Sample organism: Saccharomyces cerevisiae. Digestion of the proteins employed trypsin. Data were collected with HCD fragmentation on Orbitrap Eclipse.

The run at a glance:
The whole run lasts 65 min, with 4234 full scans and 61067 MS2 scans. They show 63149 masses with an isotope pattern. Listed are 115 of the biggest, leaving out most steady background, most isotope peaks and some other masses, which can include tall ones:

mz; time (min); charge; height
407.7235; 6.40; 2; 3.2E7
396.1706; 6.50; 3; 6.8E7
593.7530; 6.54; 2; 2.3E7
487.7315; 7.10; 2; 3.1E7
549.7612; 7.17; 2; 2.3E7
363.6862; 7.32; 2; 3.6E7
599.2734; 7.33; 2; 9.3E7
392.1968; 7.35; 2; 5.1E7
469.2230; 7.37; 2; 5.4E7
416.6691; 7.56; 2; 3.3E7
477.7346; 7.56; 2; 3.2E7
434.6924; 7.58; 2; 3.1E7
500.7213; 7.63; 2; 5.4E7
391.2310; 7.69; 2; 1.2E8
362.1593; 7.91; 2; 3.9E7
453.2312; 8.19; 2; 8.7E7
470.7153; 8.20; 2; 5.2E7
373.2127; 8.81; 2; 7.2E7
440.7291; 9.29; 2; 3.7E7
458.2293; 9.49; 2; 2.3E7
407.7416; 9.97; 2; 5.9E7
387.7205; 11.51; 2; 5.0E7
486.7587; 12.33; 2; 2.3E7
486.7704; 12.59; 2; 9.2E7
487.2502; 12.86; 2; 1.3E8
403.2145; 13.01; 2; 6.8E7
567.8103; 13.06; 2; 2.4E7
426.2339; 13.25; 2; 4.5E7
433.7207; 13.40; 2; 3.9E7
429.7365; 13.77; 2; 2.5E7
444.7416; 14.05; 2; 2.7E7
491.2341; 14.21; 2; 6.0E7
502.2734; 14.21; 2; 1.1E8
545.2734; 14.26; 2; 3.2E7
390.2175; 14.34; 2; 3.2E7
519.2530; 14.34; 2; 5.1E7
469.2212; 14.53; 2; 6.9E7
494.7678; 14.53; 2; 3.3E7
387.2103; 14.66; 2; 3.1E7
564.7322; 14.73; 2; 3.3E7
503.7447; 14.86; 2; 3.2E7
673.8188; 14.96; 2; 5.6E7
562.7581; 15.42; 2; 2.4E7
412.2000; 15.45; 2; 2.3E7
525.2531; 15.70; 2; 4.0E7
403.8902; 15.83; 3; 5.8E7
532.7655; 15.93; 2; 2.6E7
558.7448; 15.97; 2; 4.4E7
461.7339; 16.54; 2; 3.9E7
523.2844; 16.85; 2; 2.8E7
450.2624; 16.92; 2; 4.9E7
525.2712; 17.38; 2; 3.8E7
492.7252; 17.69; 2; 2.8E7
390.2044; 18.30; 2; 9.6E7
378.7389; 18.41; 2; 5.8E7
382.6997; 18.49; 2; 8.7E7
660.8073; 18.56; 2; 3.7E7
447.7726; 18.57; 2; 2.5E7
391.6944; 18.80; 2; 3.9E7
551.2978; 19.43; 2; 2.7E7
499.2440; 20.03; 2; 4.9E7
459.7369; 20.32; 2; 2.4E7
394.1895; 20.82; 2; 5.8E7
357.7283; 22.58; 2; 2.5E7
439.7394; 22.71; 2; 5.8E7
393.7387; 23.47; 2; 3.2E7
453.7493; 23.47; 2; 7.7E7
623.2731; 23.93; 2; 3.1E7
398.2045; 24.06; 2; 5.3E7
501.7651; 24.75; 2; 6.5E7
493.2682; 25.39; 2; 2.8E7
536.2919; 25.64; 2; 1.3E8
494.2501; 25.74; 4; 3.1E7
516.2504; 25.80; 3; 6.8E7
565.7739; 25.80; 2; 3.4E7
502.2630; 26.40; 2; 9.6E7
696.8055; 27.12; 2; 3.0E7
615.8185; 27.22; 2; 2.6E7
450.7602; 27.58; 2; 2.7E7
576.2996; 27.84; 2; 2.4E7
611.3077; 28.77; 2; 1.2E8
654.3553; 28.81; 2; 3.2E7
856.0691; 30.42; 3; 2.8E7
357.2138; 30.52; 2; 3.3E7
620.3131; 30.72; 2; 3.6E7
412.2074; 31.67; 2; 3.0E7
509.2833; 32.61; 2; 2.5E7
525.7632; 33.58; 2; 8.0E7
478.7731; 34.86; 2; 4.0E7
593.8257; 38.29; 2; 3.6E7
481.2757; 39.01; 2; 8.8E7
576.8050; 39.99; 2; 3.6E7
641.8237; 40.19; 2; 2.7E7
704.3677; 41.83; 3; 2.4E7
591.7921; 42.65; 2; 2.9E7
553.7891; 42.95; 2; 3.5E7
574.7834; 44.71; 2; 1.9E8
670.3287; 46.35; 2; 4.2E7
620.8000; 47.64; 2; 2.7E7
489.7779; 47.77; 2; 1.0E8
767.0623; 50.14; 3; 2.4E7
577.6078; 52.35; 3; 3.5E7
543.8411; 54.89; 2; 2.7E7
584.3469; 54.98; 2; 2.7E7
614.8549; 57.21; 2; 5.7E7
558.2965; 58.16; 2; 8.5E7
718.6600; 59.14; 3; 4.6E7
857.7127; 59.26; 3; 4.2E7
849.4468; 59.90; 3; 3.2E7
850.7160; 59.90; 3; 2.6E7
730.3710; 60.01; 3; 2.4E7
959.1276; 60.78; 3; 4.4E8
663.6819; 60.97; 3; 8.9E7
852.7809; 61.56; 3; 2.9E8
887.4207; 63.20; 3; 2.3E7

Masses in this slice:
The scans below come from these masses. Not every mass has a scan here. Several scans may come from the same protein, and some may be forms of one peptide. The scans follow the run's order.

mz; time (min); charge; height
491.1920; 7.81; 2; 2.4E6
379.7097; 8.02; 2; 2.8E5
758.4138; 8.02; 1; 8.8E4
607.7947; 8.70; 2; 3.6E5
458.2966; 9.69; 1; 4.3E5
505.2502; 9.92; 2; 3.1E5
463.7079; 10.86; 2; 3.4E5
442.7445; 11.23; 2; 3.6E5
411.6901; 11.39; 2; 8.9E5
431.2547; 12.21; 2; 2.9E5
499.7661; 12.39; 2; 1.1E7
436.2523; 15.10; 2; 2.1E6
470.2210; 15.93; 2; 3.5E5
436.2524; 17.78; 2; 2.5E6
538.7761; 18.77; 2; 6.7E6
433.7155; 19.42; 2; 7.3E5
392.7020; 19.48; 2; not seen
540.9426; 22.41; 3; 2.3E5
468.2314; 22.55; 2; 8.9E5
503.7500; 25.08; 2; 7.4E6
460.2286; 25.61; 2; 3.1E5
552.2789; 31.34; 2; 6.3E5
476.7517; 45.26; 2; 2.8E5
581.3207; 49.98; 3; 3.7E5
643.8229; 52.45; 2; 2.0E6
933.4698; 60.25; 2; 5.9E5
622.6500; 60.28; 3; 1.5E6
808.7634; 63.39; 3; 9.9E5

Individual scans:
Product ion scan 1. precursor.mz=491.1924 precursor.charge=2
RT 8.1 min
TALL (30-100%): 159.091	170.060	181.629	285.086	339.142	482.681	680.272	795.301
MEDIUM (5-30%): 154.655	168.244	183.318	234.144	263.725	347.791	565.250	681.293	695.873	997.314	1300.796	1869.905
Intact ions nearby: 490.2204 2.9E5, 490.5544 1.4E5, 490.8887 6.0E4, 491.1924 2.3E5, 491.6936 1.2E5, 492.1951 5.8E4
First choice: WDDSDESK, firm
From: Vacuolar transporter chaperone complex subunit 2 (VTC2, P43585)
Labelled peaks: 795.301 = y7, 680.272 = y6, 159.091 = imm W, 482.681 = prec-17^2, 234.144 = y2, 565.250 = y5

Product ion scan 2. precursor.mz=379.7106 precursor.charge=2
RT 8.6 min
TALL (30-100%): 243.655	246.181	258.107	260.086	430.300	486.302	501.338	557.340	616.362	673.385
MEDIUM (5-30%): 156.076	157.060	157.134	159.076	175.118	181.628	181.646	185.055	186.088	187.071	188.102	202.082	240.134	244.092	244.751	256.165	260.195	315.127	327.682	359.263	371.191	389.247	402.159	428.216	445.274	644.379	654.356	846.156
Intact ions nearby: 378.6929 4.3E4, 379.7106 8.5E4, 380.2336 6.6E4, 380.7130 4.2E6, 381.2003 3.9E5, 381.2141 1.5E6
First choice: NSAPTLR, firm
From: Vacuolar transporter chaperone complex subunit 2 (VTC2, P43585)
Labelled peaks: 486.302 = y4, 557.340 = y5, 243.655 = y4^2, 202.082 = b2, 389.247 = y3, 175.118 = y1, 644.379 = y6, 185.055 = b2-17

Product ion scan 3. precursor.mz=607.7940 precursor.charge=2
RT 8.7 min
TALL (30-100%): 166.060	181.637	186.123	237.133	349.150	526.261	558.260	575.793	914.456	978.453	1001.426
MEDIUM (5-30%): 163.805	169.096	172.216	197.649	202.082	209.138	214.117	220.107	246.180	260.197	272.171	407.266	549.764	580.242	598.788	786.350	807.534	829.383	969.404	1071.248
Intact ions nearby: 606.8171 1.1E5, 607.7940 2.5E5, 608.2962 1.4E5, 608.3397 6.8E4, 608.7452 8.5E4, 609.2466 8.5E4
First choice: VHNDNLM(ox)EVK, fair
From: Vacuolar transporter chaperone complex subunit 2 (VTC2, P43585), if the peptide is right
Labelled peaks: 558.260 = y9^2, 237.133 = b2, 978.453 = y8, 914.456 = y8-64, 526.261 = y9-64^2, 575.793 = prec-64^2, 969.404 = b8, 598.788 = prec-18^2, 246.180 = y2, 209.138 = a2, 580.242 = b5

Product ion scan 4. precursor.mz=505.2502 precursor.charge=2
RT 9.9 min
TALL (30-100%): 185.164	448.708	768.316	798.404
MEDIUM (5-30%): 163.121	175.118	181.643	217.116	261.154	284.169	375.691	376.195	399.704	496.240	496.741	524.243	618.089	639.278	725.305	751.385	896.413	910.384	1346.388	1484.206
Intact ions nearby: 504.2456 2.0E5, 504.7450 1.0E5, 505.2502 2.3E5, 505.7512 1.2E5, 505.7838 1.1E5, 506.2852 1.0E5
First choice: IKEDSFDR, firm
From: Vacuolar transporter chaperone complex subunit 2 (VTC2, P43585)
Labelled peaks: 768.316 = y6, 448.708 = y7^2, 639.278 = y5, 524.243 = y4, 175.118 = y1, 896.413 = y7, 496.741 = prec-17^2, 496.240 = prec-18^2

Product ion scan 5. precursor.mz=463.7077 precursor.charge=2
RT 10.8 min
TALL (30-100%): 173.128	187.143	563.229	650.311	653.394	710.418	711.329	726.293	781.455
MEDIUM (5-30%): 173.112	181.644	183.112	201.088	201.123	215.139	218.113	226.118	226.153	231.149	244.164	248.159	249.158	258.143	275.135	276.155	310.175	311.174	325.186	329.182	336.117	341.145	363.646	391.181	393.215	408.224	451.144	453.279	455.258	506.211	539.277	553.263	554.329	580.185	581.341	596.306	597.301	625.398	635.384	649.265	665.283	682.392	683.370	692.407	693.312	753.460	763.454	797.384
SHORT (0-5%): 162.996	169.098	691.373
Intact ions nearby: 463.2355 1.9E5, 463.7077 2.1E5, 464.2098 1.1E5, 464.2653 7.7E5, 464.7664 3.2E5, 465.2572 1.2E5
First choice: SLYGDDEK, firm
From: Vacuolar transporter chaperone complex subunit 2 (VTC2, P43585)
Labelled peaks: 173.128 = a2, 726.293 = y6, 563.229 = y5, 201.123 = b2, 276.155 = y2, 451.144 = internal YGDD, 391.181 = y3, 336.117 = internal YGD, 183.112 = b2-18, 258.143 = y2-18, 363.646 = y6^2, 506.211 = y4

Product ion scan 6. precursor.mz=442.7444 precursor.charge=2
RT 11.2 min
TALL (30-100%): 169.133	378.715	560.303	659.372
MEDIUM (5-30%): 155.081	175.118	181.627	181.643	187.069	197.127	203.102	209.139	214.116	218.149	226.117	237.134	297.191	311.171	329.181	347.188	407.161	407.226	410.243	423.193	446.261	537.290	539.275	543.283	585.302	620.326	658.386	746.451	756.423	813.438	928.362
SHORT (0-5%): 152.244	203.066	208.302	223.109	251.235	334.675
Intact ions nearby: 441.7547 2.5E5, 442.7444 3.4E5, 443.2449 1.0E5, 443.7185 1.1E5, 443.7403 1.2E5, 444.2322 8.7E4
First choice: AGPVNVEAK, firm
From: Vacuolar transporter chaperone complex subunit 2 (VTC2, P43585)
Labelled peaks: 378.715 = y7^2, 560.303 = y5, 659.372 = y6, 169.133 = internal PV-28, 218.149 = y2, 756.423 = y7, 407.226 = y8^2, 347.188 = y3, 446.261 = y4, 813.438 = y8, 197.127 = internal PV, 543.283 = y5-17, 214.116 = internal VN, 155.081 = internal GP, 329.181 = y3-18, 226.117 = b3, 311.171 = internal PVN

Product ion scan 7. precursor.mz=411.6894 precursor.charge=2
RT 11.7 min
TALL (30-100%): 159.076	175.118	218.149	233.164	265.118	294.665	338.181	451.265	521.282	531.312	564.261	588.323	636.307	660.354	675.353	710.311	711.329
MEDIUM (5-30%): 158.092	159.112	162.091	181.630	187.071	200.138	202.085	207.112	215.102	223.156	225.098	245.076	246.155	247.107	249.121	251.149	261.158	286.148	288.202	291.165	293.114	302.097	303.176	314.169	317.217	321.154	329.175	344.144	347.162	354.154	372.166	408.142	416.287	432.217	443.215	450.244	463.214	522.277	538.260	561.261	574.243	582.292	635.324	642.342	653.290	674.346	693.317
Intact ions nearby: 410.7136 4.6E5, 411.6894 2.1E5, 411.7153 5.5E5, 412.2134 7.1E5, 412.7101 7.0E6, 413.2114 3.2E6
First choice: DADAFQR, fair
From: Vacuolar transporter chaperone complex subunit 2 (VTC2, P43585), if the peptide is right
Labelled peaks: 636.307 = y5, 159.076 = a2, 175.118 = y1, 521.282 = y4, 187.071 = b2, 450.244 = y3, 286.148 = y2-17, 303.176 = y2, 302.097 = b3, 158.092 = y1-17

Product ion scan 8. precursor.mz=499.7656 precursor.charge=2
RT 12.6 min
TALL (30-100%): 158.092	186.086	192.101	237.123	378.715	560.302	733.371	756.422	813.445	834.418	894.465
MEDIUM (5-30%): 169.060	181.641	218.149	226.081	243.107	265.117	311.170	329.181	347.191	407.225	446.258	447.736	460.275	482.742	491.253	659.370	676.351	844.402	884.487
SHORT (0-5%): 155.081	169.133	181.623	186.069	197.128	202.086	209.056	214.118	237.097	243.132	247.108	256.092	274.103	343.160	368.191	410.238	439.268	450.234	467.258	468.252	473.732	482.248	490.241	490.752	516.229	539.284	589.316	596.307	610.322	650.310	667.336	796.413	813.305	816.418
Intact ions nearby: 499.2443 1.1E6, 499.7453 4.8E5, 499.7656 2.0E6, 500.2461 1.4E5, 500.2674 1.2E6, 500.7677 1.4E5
Against scan 6, the neutral mass is about 114.04 Da heavier. Shared peaks include scan 6's y3, y4, y5, y6, y7, y7^2, y8 and y8^2.
First choice: NAGPVNVEAK, firm
From: Vacuolar transporter chaperone complex subunit 2 (VTC2, P43585)
Labelled peaks: 813.445 = y8, 756.422 = y7, 186.086 = b2, 158.092 = a2, 378.715 = y7^2, 560.302 = y5, 218.149 = y2, 659.370 = y6, 347.191 = y3, 169.060 = b2-17, 407.225 = y8^2, 329.181 = y3-18, 446.258 = y4, 243.107 = b3, 226.081 = b3-17, 884.487 = y9, 491.253 = prec-17^2, 311.170 = internal PVN, 539.284 = internal PVNVE, 169.133 = internal PV-28, 410.238 = internal PVNV, 343.160 = internal NVE, 155.081 = internal GP, 197.128 = internal PV, 368.191 = internal GPVN, 214.118 = internal VN, 796.413 = y8-17
Probably co-isolated: YTGSELEAK, 2+, precursor 499.24. Ions: 265.117 = b2, 460.275 = y4, 589.316 = y5, 676.351 = y6, 733.371 = y7, 834.418 = y8

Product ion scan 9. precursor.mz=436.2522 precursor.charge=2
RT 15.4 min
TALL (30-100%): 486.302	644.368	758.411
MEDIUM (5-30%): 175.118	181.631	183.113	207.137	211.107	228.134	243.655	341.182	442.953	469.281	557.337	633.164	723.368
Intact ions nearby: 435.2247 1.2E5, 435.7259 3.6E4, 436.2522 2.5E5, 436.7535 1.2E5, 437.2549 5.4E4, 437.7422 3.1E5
Relative to scan 2, the neutral mass is about 113.08 Da heavier. Shared peaks include scan 2's y1, y4, y4^2, y5 and y6.
First choice: LNSAPTLR, firm
From: Vacuolar transporter chaperone complex subunit 2 (VTC2, P43585)
Labelled peaks: 486.302 = y4, 644.368 = y6, 758.411 = y7, 557.337 = y5, 469.281 = y4-17, 228.134 = b2, 211.107 = b2-17, 243.655 = y4^2, 175.118 = y1

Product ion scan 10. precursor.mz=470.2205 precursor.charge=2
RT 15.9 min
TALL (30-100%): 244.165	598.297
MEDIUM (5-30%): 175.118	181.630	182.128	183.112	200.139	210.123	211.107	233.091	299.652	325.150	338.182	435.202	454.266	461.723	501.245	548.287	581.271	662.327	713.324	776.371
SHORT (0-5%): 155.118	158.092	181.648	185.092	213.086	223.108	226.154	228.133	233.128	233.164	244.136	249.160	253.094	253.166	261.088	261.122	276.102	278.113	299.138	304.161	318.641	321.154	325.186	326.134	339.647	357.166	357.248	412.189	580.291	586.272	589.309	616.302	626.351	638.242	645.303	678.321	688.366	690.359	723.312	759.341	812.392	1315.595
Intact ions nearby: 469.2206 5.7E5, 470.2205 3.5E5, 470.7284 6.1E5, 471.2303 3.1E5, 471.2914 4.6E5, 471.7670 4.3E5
First choice: YNNLMER, good
From: Vacuolar transporter chaperone complex subunit 2 (VTC2, P43585)
Labelled peaks: 175.118 = y1, 662.327 = y5, 776.371 = y6, 435.202 = y3, 548.287 = y4, 278.113 = b2, 759.341 = y6-17, 304.161 = y2, 645.303 = y5-17, 261.088 = b2-17, 158.092 = y1-17
Probably co-isolated: QVDPYYR, 2+, precursor 470.73. Ions: 228.133 = b2, 338.182 = y2, 501.245 = y3, 598.297 = y4, 713.324 = y5, 812.392 = y6

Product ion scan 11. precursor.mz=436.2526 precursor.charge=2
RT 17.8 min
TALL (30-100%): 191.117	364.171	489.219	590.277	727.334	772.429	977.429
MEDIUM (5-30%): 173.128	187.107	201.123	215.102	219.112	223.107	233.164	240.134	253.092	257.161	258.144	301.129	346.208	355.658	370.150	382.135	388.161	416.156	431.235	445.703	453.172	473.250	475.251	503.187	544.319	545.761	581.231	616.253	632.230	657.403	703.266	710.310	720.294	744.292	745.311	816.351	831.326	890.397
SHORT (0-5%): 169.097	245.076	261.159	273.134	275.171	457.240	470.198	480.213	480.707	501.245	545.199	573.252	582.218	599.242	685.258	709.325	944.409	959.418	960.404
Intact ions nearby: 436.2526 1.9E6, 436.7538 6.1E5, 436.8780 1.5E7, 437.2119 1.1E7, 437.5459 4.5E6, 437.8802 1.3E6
First choice: VDIIQQR, good
From: Vacuolar transporter chaperone complex subunit 2 (VTC2, P43585)
Labelled peaks: 772.429 = y6, 544.319 = y4, 657.403 = y5, 431.235 = y3, 215.102 = b2, 187.107 = a2

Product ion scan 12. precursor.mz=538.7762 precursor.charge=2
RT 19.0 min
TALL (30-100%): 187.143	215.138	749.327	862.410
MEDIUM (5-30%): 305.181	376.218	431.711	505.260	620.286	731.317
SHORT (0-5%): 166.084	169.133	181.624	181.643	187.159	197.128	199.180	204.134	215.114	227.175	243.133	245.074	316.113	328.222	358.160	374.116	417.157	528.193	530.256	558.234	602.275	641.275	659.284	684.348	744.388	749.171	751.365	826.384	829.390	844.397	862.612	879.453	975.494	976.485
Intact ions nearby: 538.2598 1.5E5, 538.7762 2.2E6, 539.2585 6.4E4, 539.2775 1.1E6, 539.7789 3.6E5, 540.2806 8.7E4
First choice: TLIEDEATGK, firm
From: Vacuolar transporter chaperone complex subunit 2 (VTC2, P43585)
Labelled peaks: 862.410 = y8, 187.143 = a2, 749.327 = y7, 215.138 = b2, 620.286 = y6, 305.181 = y3, 505.260 = y5, 731.317 = y7-18, 431.711 = y8^2, 376.218 = y4, 243.133 = internal IE, 204.134 = y2, 199.180 = internal LI-28, 844.397 = y8-18, 975.494 = y9, 328.222 = b3, 602.275 = y6-18, 227.175 = internal LI, 197.128 = b2-18, 316.113 = internal DEA, 358.160 = internal IED, 374.116 = internal EDE

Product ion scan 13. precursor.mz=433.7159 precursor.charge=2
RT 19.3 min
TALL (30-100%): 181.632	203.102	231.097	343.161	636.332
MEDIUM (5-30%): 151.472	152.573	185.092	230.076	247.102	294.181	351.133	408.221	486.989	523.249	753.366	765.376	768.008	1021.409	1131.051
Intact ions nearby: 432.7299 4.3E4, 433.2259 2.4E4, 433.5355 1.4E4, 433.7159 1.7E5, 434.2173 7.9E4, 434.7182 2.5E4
First choice: TELDNFK, firm
From: Vacuolar transporter chaperone complex subunit 2 (VTC2, P43585)
Labelled peaks: 636.332 = y5, 203.102 = a2, 231.097 = b2, 343.161 = internal LDN, 408.221 = y3, 523.249 = y4, 765.376 = y6, 294.181 = y2, 230.076 = internal DN

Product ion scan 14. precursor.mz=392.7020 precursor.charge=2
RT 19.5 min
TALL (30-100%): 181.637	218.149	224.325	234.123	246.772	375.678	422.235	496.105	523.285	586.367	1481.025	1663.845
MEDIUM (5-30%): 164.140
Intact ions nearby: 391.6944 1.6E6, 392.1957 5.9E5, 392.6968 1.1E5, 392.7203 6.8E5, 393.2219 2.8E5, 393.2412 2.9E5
First choice: NFTGFAK, firm
From: Vacuolar transporter chaperone complex subunit 2 (VTC2, P43585)
Labelled peaks: 523.285 = y5, 234.123 = a2, 422.235 = y4, 218.149 = y2

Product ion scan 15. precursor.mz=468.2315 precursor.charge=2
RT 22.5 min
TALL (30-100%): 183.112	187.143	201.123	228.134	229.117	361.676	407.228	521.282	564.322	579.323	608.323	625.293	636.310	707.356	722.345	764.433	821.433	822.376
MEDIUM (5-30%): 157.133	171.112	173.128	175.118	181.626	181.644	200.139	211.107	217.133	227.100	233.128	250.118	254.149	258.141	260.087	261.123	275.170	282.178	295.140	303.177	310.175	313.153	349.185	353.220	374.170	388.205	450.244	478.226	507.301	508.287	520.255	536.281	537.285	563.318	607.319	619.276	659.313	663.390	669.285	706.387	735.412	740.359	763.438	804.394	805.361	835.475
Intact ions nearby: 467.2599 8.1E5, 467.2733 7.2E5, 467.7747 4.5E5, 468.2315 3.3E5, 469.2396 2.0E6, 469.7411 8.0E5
First choice: LDADAFQR, firm
From: Vacuolar transporter chaperone complex subunit 2 (VTC2, P43585)
Labelled peaks: 707.356 = y6, 822.376 = y7, 521.282 = y4, 201.123 = a2, 636.310 = y5, 229.117 = b2, 450.244 = y3, 175.118 = y1, 619.276 = y5-17, 211.107 = b2-18, 303.177 = y2

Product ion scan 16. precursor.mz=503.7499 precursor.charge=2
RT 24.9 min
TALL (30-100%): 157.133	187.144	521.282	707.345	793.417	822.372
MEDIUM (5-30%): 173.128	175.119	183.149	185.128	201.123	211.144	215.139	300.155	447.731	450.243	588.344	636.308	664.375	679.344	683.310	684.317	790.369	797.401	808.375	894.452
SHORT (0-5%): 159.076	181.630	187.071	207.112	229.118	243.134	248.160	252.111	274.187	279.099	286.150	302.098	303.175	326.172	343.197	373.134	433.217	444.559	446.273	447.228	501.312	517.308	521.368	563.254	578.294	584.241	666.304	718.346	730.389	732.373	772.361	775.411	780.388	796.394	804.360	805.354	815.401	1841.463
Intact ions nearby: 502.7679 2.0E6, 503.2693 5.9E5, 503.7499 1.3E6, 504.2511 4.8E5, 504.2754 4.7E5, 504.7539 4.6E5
Relative to scan 15, the neutral mass is about 71.04 Da heavier. Recurring here: scan 15's y1, y2, y3, y4, y5, y6 and y7. Moved by the same mass: scan 15's b2 to 300.155 (b3 here).
First choice: ALDADAFQR, firm
From: Vacuolar transporter chaperone complex subunit 2 (VTC2, P43585)
Labelled peaks: 822.372 = y7, 157.133 = a2, 707.345 = y6, 521.282 = y4, 636.308 = y5, 185.128 = b2, 300.155 = b3, 450.243 = y3, 175.119 = y1, 201.123 = internal LD-28, 229.118 = internal LD, 187.071 = internal DA, 159.076 = internal DA-28, 286.150 = y2-17, 804.360 = y7-18, 302.098 = internal DAD, 303.175 = y2, 373.134 = internal DADA, 433.217 = y3-17

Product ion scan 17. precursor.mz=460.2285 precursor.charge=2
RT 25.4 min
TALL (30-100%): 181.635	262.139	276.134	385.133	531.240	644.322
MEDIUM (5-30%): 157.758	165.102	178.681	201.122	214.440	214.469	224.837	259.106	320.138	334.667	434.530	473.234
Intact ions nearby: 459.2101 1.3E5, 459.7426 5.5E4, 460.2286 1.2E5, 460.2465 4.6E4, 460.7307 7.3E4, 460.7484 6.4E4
First choice: FQIPGDDK, fair
From: Vacuolar transporter chaperone complex subunit 2 (VTC2, P43585), if the peptide is right
Labelled peaks: 531.240 = y5, 276.134 = b2, 644.322 = y6, 385.133 = internal PGDD, 262.139 = y2, 259.106 = b2-17

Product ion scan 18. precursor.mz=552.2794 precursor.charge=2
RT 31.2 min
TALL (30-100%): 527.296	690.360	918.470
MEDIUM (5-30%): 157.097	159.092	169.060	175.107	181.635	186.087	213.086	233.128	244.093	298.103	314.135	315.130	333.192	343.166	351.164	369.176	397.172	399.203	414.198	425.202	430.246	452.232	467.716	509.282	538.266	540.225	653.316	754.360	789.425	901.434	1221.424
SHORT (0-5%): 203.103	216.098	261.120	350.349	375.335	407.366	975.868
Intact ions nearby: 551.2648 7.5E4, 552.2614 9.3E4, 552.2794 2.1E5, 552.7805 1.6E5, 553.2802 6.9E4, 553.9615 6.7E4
First choice: ANEVYPPWK, firm
From: Vacuolar transporter chaperone complex subunit 2 (VTC2, P43585)
Labelled peaks: 527.296 = y4, 690.360 = y5, 918.470 = y7, 315.130 = b3, 186.087 = b2, 789.425 = y6, 901.434 = y7-17, 430.246 = y3, 298.103 = b3-17, 169.060 = b2-17, 397.172 = b4-17, 414.198 = b4, 333.192 = y2, 244.093 = internal NE, 159.092 = imm W, 233.128 = internal YP-28, 216.098 = internal NE-28, 261.120 = internal YP

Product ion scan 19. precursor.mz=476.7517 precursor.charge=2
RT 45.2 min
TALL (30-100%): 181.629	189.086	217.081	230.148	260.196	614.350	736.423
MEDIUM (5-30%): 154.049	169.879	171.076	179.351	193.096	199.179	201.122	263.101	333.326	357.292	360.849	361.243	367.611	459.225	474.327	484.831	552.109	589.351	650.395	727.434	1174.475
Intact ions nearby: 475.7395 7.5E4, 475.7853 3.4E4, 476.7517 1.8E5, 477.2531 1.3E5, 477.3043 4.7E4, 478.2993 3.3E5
First choice: SEFDLTKL, firm
From: Vacuolar transporter chaperone complex subunit 2 (VTC2, P43585)
Labelled peaks: 189.086 = a2, 736.423 = y6, 217.081 = b2, 230.148 = internal TK, 260.196 = y2, 589.351 = y5, 361.243 = y3, 474.327 = y4, 263.101 = internal FD

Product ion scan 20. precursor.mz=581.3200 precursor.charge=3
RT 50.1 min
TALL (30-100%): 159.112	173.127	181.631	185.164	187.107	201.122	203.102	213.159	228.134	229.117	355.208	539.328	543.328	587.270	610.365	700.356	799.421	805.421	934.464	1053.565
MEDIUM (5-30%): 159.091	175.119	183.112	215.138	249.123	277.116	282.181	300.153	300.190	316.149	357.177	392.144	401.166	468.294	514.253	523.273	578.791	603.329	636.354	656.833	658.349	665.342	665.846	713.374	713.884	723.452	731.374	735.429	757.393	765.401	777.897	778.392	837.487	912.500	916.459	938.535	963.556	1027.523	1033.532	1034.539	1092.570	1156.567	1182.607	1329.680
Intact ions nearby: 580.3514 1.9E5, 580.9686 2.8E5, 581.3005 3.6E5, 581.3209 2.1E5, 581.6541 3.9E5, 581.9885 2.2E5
First choice: LVSLFEDTNLAAIHAK, firm
From: Histone H3 (HHT1, P61830)
Labelled peaks: 185.164 = a2, 610.365 = y6, 201.122 = y2-17, 355.208 = y3, 213.159 = b2, 1053.565 = y10, 539.328 = y5, 1182.607 = y11, 665.846 = y12^2 M+1, 665.342 = y12^2, 656.833 = y12-17^2, 723.452 = y7, 837.487 = y8, 938.535 = y9, 713.374 = y13-17^2, 765.401 = y14^2, 392.144 = internal FED, 1329.680 = y12, 282.181 = b3-18, 300.190 = b3, 468.294 = y4

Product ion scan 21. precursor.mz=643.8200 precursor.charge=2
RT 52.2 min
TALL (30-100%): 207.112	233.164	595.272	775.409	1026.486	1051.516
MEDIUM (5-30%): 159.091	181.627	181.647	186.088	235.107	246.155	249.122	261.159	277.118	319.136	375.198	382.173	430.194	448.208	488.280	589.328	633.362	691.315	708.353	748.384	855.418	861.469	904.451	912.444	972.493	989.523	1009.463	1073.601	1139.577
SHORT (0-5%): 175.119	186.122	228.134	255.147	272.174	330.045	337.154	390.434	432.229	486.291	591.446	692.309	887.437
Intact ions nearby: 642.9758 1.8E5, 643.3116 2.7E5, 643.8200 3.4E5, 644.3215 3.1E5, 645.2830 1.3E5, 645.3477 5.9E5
First choice: FINGFIFEGDK, firm
From: Vacuolar transporter chaperone complex subunit 2 (VTC2, P43585)
Labelled peaks: 1026.486 = y9, 233.164 = a2, 595.272 = y5, 912.444 = y8, 708.353 = y6, 261.159 = b2, 1009.463 = y9-17, 277.118 = internal FE, 855.418 = y7, 375.198 = b3, 249.122 = internal FE-28, 448.208 = y4, 1139.577 = y10, 319.136 = internal NGF, 430.194 = y4-18, 228.134 = internal IN, 432.229 = b4

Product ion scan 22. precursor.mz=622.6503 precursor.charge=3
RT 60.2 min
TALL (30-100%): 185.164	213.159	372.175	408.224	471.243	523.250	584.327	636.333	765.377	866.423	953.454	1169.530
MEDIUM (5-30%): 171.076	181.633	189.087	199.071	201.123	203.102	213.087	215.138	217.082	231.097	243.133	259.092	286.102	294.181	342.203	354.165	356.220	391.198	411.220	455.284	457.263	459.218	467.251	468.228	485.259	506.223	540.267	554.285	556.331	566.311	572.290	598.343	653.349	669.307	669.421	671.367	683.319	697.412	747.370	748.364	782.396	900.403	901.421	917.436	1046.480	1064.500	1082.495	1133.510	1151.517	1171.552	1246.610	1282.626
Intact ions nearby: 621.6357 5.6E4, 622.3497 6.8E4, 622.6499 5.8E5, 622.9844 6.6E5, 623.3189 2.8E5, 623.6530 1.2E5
Relative to scan 13, the neutral mass is about 999.51 Da heavier. Recurring here: scan 13's y2, y3, y4, y5 and y6.
First choice: VLEELLSESTELDNFK, firm
From: Vacuolar transporter chaperone complex subunit 2 (VTC2, P43585)
Labelled peaks: 636.333 = y5, 185.164 = a2, 765.377 = y6, 953.454 = y8, 372.175 = internal LEE, 523.250 = y4, 866.423 = y7, 584.327 = b5, 213.159 = b2, 408.224 = y3, 1169.530 = y10, 471.243 = b4, 259.092 = internal EE, 485.259 = internal LEEL, 243.133 = internal LE, 697.412 = b6, 556.331 = a5, 189.087 = internal ST, 354.165 = internal LEE-18, 217.082 = internal SE, 1151.517 = y10-18, 294.181 = y2, 199.071 = internal SE-18, 215.138 = internal LE-28, 1082.495 = y9, 747.370 = y6-18, 231.097 = internal TE, 342.203 = b3, 506.223 = y4-17, 171.076 = internal ST-18, 201.123 = internal LS, 356.220 = internal ELL, 213.087 = internal TE-18, 203.102 = internal TE-28, 468.228 = y8-18^2, 669.421 = a6, 391.198 = y3-17

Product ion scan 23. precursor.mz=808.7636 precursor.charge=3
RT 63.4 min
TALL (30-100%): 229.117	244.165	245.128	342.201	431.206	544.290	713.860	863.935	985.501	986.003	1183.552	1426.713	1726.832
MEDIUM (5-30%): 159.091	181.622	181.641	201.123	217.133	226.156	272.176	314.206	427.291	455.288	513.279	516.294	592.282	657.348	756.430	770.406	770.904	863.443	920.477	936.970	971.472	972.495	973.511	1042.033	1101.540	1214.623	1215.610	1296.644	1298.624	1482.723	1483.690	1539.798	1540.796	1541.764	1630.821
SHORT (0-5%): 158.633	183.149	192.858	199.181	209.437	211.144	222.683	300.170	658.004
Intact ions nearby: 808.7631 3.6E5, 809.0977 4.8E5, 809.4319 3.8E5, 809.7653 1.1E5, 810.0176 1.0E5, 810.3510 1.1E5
First choice: LDILPFWLPDLETDIRQDPK, firm
From: Vacuolar transporter chaperone complex subunit 2 (VTC2, P43585)
Labelled peaks: 1426.713 = y12, 244.165 = y2, 342.201 = b3, 431.206 = internal PFW, 986.003 = y16^2 M+1, 985.501 = y16^2, 544.290 = internal LPFW, 245.128 = internal PF, 229.117 = b2, 713.860 = y12^2, 217.133 = internal PF-28, 863.443 = y14^2, 770.904 = y13^2 M+1, 314.206 = a3, 1214.623 = y10, 1540.796 = y13 M+1, 770.406 = y13^2, 756.430 = y6, 201.123 = a2, 1539.798 = y13, 972.495 = y8, 936.970 = y15^2, 226.156 = y2-18, 272.176 = internal WL-28, 455.288 = b4, 513.279 = internal DIRQ, 1042.033 = y17^2, 159.091 = imm W, 1101.540 = y9, 427.291 = a4, 300.170 = internal WL, 211.144 = internal LP, 183.149 = internal LP-28

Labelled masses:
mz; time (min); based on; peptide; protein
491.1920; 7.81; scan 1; WDDSDESK; VTC2
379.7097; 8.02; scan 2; NSAPTLR; VTC2
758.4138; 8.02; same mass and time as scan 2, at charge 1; NSAPTLR; VTC2
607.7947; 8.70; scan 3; VHNDNLM(ox)EVK (uncertain); VTC2, if the peptide is right
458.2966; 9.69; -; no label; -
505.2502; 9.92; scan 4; IKEDSFDR; VTC2
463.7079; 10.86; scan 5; SLYGDDEK; VTC2
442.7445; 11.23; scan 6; AGPVNVEAK; VTC2
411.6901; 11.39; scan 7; DADAFQR (uncertain); VTC2, if the peptide is right
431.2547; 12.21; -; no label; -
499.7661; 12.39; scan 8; NAGPVNVEAK; VTC2
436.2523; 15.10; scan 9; LNSAPTLR; VTC2
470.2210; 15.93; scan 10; YNNLMER; VTC2
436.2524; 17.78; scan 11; VDIIQQR; VTC2
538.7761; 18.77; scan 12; TLIEDEATGK; VTC2
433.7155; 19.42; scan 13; TELDNFK; VTC2
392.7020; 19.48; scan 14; NFTGFAK; VTC2
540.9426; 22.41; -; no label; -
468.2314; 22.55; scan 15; LDADAFQR; VTC2
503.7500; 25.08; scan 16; ALDADAFQR; VTC2
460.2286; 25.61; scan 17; FQIPGDDK (uncertain); VTC2, if the peptide is right
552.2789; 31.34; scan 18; ANEVYPPWK; VTC2
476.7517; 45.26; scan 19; SEFDLTKL; VTC2
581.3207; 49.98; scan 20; LVSLFEDTNLAAIHAK; HHT1
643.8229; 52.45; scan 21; FINGFIFEGDK; VTC2
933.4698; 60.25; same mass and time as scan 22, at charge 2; VLEELLSESTELDNFK; VTC2
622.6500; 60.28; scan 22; VLEELLSESTELDNFK; VTC2
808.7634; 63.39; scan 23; LDILPFWLPDLETDIRQDPK; VTC2

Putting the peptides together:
- Scans 1, 2, 4, 5, 6, 8, 9, 10, 11, 12, 13, 14, 15, 16, 18, 19, 21, 22 and 23: 19 peptides of Vacuolar transporter chaperone complex subunit 2 (VTC2, P43585). These scans cover residues 8-16, 45-52, 72-78, 94-118, 121-127, 298-305, 324-341, 347-357, 428-435, 529-556, 677-686 and 751-757 of its 828 residues. Scans 3, 7 and 17 may belong here too.